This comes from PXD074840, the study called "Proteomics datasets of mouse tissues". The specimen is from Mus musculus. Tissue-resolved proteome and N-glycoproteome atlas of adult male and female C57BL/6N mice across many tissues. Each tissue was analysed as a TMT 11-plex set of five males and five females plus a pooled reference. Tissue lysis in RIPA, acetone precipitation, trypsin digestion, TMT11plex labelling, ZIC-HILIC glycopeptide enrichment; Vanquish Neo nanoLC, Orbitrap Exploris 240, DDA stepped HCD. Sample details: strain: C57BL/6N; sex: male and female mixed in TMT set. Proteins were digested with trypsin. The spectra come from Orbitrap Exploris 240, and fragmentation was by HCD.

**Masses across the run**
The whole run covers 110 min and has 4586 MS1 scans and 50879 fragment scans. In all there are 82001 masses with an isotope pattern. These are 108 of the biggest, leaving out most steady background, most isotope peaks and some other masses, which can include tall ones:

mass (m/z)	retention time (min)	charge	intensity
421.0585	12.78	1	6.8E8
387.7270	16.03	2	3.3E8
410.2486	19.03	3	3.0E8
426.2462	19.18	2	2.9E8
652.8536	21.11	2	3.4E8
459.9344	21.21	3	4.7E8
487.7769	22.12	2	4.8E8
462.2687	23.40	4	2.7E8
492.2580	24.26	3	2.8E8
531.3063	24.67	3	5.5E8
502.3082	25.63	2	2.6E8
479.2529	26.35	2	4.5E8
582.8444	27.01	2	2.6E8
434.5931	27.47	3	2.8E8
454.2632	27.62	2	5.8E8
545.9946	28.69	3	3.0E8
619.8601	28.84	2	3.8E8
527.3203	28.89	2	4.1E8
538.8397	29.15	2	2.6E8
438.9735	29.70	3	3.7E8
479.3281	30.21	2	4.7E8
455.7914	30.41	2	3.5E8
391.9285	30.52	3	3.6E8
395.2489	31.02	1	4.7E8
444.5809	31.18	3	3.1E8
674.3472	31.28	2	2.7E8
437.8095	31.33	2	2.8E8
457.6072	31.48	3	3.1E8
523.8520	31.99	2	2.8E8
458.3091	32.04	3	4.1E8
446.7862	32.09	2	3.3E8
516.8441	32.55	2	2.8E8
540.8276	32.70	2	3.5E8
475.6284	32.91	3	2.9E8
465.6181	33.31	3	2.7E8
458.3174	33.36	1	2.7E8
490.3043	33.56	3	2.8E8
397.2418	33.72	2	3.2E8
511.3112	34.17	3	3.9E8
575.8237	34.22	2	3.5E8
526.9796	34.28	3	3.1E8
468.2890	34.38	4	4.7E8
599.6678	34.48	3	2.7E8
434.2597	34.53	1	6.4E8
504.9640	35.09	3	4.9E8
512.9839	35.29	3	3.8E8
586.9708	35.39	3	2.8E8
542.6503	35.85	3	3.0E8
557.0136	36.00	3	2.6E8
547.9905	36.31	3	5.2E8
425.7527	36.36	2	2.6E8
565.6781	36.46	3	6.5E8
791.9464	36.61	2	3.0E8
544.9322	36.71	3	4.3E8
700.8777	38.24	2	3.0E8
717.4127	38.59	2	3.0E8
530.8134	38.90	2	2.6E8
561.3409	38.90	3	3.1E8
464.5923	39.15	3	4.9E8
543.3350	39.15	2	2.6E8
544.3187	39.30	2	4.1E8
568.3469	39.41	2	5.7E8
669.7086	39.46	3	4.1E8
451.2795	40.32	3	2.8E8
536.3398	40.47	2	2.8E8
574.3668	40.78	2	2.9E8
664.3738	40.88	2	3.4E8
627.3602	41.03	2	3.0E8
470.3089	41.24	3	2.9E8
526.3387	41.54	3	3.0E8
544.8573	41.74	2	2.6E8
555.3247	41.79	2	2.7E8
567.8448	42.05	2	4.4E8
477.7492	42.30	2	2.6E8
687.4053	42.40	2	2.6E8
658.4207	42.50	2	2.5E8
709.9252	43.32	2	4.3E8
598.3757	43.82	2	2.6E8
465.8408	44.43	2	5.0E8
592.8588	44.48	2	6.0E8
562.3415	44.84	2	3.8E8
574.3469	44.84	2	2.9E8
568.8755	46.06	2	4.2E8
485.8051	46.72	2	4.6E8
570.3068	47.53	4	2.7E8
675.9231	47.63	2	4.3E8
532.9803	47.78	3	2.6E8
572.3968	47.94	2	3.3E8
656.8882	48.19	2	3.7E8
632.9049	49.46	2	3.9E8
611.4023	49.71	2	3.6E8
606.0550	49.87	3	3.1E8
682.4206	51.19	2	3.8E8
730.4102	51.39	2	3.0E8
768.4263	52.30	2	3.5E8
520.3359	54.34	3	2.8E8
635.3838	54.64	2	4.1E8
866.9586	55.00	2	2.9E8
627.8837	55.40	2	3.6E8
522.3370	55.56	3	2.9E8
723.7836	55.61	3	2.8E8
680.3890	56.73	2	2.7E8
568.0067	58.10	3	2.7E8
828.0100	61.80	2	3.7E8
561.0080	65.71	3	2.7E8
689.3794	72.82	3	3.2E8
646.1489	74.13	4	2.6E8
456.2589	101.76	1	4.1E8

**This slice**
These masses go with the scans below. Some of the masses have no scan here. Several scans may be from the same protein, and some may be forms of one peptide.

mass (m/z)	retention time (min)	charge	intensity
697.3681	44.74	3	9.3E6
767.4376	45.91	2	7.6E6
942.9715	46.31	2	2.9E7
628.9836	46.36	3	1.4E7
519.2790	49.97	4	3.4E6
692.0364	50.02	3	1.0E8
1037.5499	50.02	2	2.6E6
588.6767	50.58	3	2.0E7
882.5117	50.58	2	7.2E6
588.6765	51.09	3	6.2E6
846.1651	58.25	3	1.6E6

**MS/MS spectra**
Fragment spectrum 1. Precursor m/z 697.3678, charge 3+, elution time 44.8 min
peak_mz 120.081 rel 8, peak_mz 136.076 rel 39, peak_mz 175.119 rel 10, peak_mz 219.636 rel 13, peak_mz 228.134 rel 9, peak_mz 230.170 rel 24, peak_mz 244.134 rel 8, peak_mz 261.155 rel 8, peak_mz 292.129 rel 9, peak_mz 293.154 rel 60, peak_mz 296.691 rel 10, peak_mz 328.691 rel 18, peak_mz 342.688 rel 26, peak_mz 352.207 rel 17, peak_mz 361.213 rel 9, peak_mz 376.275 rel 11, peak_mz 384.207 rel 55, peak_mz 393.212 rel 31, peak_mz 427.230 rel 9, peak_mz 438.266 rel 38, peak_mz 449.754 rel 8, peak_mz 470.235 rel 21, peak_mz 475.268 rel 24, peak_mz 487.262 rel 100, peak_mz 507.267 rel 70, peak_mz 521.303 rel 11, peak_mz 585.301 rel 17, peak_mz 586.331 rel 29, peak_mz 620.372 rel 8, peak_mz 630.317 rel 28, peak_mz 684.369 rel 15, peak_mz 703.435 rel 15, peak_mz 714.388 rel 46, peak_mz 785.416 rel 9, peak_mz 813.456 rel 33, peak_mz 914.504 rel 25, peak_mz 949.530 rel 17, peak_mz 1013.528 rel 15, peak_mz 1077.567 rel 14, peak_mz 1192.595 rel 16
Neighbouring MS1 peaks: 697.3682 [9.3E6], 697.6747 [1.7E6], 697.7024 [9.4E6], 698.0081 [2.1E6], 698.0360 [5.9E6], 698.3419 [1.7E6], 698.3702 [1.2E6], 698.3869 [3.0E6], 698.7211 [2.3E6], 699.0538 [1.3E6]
Match: [TMT6plex]-AHM[Oxidation]VTLDYTVQVPGTGR - secure, 99%
From: Glycine N-methyltransferase (Gnmt, Q9QXF8)
What each peak is:
136.076	Imm-Y
175.119	y1
219.636	b2²⁺
228.134	int(VQ)
230.170	intact tag
244.134	y5²⁺
293.154	b3²⁺
342.688	b4²⁺
384.207	b5-H2O²⁺
393.212	b5²⁺
438.266	b2
449.754	b6²⁺
470.235	y5-NH3
487.262	y5
507.267	b7²⁺
521.303	b3-CH4SO
585.301	b3
586.331	y6
620.372	b4-CH4SO
630.317	b9-H2O²⁺
684.369	b4
714.388	y7
785.416	b5
813.456	y8
914.504	y9
949.530	b7-CH4SO
1013.528	b7
1077.567	y10
1192.595	y11

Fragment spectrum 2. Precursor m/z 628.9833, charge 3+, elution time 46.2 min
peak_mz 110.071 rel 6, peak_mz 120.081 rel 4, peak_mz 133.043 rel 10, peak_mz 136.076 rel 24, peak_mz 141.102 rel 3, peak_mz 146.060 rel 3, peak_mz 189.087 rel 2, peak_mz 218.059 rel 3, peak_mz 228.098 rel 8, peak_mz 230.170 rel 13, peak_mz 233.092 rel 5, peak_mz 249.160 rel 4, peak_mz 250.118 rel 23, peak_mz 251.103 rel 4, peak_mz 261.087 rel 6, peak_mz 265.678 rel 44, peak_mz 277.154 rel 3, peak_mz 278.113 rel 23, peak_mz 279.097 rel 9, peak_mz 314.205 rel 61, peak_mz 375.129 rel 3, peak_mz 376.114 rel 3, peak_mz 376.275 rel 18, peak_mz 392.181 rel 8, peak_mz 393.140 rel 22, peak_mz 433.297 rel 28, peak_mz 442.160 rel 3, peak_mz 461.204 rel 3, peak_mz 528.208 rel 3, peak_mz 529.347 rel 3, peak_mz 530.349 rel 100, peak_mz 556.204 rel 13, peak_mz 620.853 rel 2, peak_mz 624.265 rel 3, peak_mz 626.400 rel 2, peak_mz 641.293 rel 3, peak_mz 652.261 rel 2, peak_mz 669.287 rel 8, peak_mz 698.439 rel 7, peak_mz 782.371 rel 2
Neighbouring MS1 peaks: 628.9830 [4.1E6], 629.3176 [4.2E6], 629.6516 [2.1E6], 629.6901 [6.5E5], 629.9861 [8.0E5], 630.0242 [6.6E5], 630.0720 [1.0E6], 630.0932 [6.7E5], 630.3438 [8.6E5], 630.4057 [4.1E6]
Match: NYDYILSTGC[Carbamidomethyl]APPGK[TMT6plex] - secure, 99%
From: Glycine N-methyltransferase (Gnmt, Q9QXF8)
What each peak is:
133.043	Imm-C(cam)
136.076	Imm-Y
189.087	int(ST)
218.059	int(GC[Carbamidomethyl])
230.170	intact tag
249.160	int(YI-CO)
250.118	a2
251.103	int(YD-CO)
261.087	b2-NH3
265.678	y3²⁺
277.154	int(YI)
278.113	b2
279.097	int(YD)
314.205	y4²⁺
375.129	b3-H2O
376.114	b3-NH3
376.275	y1
392.181	int(DYI)
393.140	b3
433.297	y2
442.160	int(YDY)
528.208	a4
530.349	y3
556.204	b4
641.293	a5
652.261	b5-NH3
669.287	b5
698.439	y5
782.371	b6

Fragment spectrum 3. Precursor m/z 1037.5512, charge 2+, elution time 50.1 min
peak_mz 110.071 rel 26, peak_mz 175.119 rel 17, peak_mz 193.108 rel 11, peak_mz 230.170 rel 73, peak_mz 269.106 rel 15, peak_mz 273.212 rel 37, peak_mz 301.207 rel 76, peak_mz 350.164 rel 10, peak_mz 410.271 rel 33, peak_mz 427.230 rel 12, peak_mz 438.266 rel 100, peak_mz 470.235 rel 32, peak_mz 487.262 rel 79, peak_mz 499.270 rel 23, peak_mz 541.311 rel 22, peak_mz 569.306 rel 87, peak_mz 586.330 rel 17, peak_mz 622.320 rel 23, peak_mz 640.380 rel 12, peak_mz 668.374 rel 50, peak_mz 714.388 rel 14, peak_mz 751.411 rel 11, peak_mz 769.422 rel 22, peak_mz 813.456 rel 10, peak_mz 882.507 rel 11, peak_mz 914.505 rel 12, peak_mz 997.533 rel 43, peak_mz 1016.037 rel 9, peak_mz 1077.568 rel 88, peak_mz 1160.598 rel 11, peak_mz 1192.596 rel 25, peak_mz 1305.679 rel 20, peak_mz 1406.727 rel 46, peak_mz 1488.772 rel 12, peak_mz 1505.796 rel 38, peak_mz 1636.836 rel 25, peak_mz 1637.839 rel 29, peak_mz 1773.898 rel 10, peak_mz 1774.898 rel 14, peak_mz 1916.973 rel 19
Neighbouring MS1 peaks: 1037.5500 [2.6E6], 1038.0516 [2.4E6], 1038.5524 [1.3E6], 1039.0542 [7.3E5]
Against scan 1, the neutral mass is about 15.99 Da lighter. Shared peaks include that scan's y1, y5, y6, y7, y8, y9, y10 and y11. Moved by the same mass: that scan's b3 to 569.306, b4 to 668.374, b5 to 769.422, b7 to 997.533.
Match: [TMT6plex]-AHMVTLDYTVQVPGTGR - secure, 99%
From: Glycine N-methyltransferase (Gnmt, Q9QXF8)
What each peak is:
110.071	Imm-H
175.119	y1
230.170	intact tag
269.106	int(HM)
273.212	a1
301.207	b1
410.271	a2
438.266	b2
470.235	y5-NH3
487.262	y5
541.311	a3
569.306	b3
586.330	y6
622.320	b9-H2O²⁺
640.380	a4
668.374	b4
714.388	y7
751.411	b5-H2O
769.422	b5
813.456	y8
882.507	b6
914.505	y9
997.533	b7
1077.568	y10
1160.598	b8
1192.596	y11
1305.679	y12
1406.727	y13
1488.772	b11
1505.796	y14
1636.836	y15
1637.839	y15+i
1773.898	y16
1774.898	y16+i

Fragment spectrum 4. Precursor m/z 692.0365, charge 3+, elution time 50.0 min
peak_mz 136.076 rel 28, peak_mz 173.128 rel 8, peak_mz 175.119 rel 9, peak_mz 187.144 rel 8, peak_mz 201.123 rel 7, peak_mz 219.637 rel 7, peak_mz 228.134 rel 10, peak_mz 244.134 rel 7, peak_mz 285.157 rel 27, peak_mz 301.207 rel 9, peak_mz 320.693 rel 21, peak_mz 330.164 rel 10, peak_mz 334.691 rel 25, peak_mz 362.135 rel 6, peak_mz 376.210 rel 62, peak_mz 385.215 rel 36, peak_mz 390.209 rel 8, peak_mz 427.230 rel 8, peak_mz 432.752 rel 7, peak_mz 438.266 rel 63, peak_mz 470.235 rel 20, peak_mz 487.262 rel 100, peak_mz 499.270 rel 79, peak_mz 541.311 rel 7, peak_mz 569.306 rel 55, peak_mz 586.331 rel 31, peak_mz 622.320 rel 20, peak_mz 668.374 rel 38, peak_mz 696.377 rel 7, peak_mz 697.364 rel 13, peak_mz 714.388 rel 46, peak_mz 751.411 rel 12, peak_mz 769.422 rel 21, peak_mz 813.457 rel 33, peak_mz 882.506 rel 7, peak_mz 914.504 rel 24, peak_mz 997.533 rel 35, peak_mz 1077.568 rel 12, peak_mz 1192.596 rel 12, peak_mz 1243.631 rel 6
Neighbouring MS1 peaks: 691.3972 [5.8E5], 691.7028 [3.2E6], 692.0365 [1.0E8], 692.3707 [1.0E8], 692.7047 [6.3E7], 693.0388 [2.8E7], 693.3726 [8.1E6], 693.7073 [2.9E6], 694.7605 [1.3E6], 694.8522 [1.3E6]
The same neutral mass as scan 3, at another charge and at about the same time. Recurring here: that scan's y1, y5, y6, y7, y8, y9, y10 and y11.
Match: [TMT6plex]-AHMVTLDYTVQVPGTGR - secure, 99%
From: Glycine N-methyltransferase (Gnmt, Q9QXF8)
What each peak is:
136.076	Imm-Y
173.128	int(VT-CO)
175.119	y1
201.123	int(VT)
219.637	b2²⁺
228.134	int(VQ)
244.134	y5²⁺
285.157	b3²⁺
301.207	b1
330.164	int(TLD)
334.691	b4²⁺
376.210	b5-H2O²⁺
385.215	b5²⁺
390.209	y4
432.752	b6-H2O²⁺
438.266	b2
470.235	y5-NH3
487.262	y5
499.270	b7²⁺
541.311	a3
569.306	b3
586.331	y6
622.320	b9-H2O²⁺
668.374	b4
696.377	y7-H2O
697.364	y7-NH3
714.388	y7
751.411	b5-H2O
769.422	b5
813.457	y8
882.506	b6
914.504	y9
997.533	b7
1077.568	y10
1192.596	y11
1243.631	b9-H2O

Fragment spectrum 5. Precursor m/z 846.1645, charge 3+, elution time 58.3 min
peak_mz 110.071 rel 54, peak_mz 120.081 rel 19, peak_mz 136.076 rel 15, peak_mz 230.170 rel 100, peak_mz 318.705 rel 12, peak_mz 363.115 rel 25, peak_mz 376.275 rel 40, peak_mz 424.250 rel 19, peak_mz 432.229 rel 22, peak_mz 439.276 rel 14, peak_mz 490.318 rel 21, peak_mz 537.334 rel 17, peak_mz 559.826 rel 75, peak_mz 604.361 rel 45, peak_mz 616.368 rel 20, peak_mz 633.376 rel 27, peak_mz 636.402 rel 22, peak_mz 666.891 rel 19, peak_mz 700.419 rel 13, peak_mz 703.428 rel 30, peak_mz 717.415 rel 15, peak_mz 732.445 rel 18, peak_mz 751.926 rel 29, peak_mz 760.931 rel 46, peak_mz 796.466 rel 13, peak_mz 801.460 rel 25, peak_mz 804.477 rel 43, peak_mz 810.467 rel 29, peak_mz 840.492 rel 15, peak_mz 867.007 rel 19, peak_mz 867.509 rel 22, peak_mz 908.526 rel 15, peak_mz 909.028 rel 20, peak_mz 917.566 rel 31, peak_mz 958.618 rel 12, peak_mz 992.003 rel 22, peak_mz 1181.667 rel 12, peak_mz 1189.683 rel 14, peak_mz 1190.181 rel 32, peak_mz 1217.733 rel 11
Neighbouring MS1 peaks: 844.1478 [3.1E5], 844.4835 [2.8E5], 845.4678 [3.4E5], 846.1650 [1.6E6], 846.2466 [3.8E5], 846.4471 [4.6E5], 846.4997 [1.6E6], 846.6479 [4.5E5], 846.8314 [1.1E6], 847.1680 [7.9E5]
Match: [TMT6plex]-SDLTK[TMT6plex]DITTSVLTVNNK[TMT6plex] - secure, 99%
From: Glycine N-methyltransferase (Gnmt, Q9QXF8)
What each peak is:
230.170	intact tag
376.275	y1
432.229	b2
490.318	y2
559.826	b6²⁺
604.361	y3
616.368	b7²⁺
666.891	b8²⁺
703.428	y4
717.415	b9²⁺
751.926	b10-H2O²⁺
760.931	b10²⁺
801.460	b11-H2O²⁺
804.477	y5
810.467	b11²⁺
840.492	precursor-NH3³⁺
867.007	b12²⁺
867.509	b12²⁺+i
908.526	b13-H2O²⁺
909.028	b13-H2O²⁺+i
917.566	y6

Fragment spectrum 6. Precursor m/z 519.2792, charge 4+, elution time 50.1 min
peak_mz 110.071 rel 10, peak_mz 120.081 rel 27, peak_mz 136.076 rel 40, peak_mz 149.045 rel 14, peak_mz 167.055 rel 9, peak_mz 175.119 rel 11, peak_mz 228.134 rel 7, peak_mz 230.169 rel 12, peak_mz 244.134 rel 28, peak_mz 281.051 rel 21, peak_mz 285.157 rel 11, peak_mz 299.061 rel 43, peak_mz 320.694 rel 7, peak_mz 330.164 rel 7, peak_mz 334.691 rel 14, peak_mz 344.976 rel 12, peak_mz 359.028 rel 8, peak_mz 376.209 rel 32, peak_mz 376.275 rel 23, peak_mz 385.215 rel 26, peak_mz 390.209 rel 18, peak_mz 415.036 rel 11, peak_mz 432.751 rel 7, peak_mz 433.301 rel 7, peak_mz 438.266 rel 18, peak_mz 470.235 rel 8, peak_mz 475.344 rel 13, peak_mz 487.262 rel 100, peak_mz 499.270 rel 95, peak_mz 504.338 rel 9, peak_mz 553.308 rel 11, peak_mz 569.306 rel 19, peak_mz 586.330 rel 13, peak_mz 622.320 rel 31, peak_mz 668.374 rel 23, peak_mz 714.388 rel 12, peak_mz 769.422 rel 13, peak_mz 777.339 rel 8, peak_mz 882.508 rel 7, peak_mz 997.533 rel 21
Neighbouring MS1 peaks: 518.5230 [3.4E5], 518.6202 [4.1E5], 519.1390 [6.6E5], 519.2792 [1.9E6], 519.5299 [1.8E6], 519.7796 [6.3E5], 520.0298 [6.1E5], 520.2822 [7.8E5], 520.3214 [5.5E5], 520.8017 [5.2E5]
Same neutral mass as scan 4, at another charge and at about the same time. The peaks in common include scan 4's b7, b7²⁺, y1, y4, y5, y5²⁺, y6 and y7.
Match: [TMT6plex]-AHMVTLDYTVQVPGTGR - secure, 99%
From: Glycine N-methyltransferase (Gnmt, Q9QXF8)
What each peak is:
110.071	Imm-H
136.076	Imm-Y
175.119	y1
228.134	int(VQ)
230.169	intact tag
244.134	y5²⁺
285.157	b3²⁺
330.164	int(TLD)
334.691	b4²⁺
376.209	b5-H2O²⁺
385.215	b5²⁺
390.209	y4
432.751	b6-H2O²⁺
438.266	b2
470.235	y5-NH3
487.262	y5
499.270	b7²⁺
569.306	b3
586.330	y6
622.320	b9-H2O²⁺
668.374	b4
714.388	y7
769.422	b5
882.508	b6
997.533	b7

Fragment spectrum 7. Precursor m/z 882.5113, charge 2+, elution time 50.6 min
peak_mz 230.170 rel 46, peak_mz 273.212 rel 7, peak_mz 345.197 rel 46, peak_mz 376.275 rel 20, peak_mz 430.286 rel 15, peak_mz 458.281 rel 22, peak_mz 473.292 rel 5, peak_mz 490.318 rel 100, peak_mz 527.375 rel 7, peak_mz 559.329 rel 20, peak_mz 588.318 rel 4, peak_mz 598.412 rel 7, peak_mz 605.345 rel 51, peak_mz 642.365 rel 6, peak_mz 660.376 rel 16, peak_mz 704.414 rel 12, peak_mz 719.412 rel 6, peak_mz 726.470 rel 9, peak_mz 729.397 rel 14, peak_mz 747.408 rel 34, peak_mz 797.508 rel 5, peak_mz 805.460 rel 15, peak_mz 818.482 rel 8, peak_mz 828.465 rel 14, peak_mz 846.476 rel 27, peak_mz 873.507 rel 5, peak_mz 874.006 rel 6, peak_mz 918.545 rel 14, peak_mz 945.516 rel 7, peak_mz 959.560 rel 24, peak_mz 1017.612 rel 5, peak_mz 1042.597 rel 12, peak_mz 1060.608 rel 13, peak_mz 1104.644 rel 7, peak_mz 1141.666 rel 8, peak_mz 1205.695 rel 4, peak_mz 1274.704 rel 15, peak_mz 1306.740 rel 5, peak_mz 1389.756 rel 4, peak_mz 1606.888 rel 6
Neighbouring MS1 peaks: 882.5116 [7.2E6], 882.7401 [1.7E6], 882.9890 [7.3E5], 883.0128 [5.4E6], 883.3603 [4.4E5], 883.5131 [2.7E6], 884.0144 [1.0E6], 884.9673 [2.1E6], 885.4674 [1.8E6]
Match: [TMT6plex]-DITTSVLTVN[Deamidated]NK[TMT6plex] - secure, 99%
From: Glycine N-methyltransferase (Gnmt, Q9QXF8)
What each peak is:
230.170	intact tag
345.197	b1
376.275	y1
430.286	a2
458.281	b2
473.292	y2-NH3
490.318	y2
559.329	b3
588.318	y3-NH3
605.345	y3
642.365	b4-H2O
660.376	b4
704.414	y4
719.412	a5
729.397	b5-H2O
747.408	b5
805.460	y5
818.482	a6
828.465	b6-H2O
846.476	b6
873.507	precursor-H2O²⁺
874.006	precursor-H2O²⁺+i
918.545	y6
959.560	b7
1017.612	y7
1042.597	b8-H2O
1060.608	b8
1104.644	y8
1141.666	b9-H2O
1205.695	y9
1274.704	b10
1306.740	y10

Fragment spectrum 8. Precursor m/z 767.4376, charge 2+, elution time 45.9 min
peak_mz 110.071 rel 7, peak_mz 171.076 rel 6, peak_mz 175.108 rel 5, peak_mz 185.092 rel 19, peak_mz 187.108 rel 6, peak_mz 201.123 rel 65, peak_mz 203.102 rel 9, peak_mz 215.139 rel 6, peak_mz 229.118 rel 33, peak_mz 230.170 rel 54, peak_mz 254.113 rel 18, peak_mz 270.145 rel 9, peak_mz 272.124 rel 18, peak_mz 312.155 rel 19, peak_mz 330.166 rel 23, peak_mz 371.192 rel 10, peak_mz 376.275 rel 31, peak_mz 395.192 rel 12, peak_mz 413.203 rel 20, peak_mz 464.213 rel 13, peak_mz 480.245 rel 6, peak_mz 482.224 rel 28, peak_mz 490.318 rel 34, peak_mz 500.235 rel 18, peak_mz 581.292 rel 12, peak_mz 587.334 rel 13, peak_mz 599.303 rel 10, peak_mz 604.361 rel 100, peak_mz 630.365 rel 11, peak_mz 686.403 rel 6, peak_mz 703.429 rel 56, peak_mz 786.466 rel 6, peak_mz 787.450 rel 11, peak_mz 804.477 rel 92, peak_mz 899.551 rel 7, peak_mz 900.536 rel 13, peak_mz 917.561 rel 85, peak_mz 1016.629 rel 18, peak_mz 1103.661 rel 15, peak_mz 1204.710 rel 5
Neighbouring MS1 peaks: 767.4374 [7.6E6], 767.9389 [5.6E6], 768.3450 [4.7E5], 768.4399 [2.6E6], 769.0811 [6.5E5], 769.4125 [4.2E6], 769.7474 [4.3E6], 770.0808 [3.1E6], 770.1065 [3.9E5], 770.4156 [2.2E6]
Against scan 5, the neutral mass is about 1002.61 Da lighter. The peaks in common include scan 5's y1, y2, y3, y4, y5 and y6.
Match: DITTSVLTVNNK[TMT6plex] - secure, 99%
From: Glycine N-methyltransferase (Gnmt, Q9QXF8)
What each peak is:
175.108	int(TT-CO)
185.092	int(TT-H2O)
187.108	int(SV)
201.123	a2
203.102	int(TT)
215.139	int(IT)
229.118	b2
230.170	intact tag
312.155	b3-H2O
330.166	b3
376.275	y1
413.203	b4-H2O
490.318	y2
500.235	b5-H2O
587.334	y3-NH3
599.303	b6-H2O
604.361	y3
686.403	y4-NH3
703.429	y4
786.466	y5-H2O
787.450	y5-NH3
804.477	y5
899.551	y6-H2O
900.536	y6-NH3
917.561	y6
1016.629	y7
1103.661	y8
1204.710	y9

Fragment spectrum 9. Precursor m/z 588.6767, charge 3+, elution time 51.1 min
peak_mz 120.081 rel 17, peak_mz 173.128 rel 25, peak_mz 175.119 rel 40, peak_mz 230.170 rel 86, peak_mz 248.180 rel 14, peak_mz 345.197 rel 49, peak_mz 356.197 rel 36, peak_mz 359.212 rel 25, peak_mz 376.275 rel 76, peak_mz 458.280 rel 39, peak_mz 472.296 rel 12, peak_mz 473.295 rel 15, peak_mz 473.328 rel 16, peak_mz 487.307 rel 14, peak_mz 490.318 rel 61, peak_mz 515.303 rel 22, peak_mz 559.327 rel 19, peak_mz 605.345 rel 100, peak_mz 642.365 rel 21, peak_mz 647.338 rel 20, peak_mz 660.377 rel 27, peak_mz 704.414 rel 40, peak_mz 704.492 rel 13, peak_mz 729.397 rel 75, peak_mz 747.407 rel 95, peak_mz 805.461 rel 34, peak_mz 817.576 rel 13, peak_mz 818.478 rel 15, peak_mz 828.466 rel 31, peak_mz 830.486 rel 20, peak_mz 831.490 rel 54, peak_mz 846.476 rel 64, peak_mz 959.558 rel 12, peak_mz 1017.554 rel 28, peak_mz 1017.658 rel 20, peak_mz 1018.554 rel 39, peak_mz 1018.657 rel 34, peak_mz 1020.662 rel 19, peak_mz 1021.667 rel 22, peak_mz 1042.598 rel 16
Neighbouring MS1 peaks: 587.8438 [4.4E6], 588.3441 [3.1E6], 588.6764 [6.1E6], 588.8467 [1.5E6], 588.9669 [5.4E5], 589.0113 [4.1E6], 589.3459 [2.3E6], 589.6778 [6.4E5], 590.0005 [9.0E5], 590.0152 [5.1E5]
The same neutral mass as scan 7, at another charge. Recurring here: that scan's b5, b6, b7, y1, y2, y3, y4 and y5.
Match: [TMT6plex]-DITTSVLTVN[Deamidated]NK[TMT6plex] - secure, 98%
From: Glycine N-methyltransferase (Gnmt, Q9QXF8)
What each peak is:
230.170	intact tag
345.197	b1
376.275	y1
458.280	b2
473.295	y2-NH3
490.318	y2
559.327	b3
605.345	y3
642.365	b4-H2O
660.377	b4
704.414	y4
729.397	b5-H2O
747.407	b5
805.461	y5
818.478	a6
828.466	b6-H2O
846.476	b6
959.558	b7
1042.598	b8-H2O

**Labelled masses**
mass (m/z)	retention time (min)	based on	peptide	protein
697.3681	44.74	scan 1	[TMT6plex]-AHM[Oxidation]VTLDYTVQVPGTGR	Gnmt
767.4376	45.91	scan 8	DITTSVLTVNNK[TMT6plex]	Gnmt
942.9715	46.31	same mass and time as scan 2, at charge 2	NYDYILSTGC[Carbamidomethyl]APPGK[TMT6plex]	Gnmt
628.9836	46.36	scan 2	NYDYILSTGC[Carbamidomethyl]APPGK[TMT6plex]	Gnmt
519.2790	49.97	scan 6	[TMT6plex]-AHMVTLDYTVQVPGTGR	Gnmt
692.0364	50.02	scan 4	[TMT6plex]-AHMVTLDYTVQVPGTGR	Gnmt
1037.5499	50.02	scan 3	[TMT6plex]-AHMVTLDYTVQVPGTGR	Gnmt
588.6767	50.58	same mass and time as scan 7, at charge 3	[TMT6plex]-DITTSVLTVN[Deamidated]NK[TMT6plex]	Gnmt
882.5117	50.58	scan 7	[TMT6plex]-DITTSVLTVN[Deamidated]NK[TMT6plex]	Gnmt
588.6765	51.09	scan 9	[TMT6plex]-DITTSVLTVN[Deamidated]NK[TMT6plex]	Gnmt
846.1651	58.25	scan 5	[TMT6plex]-SDLTK[TMT6plex]DITTSVLTVNNK[TMT6plex]	Gnmt

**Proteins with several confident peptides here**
- Scans 1, 2, 3, 4, 5, 6, 7, 8 and 9: 4 peptides of Glycine N-methyltransferase (Gnmt, Q9QXF8). These scans cover residues 177-191 and 197-230 of its 293 residues.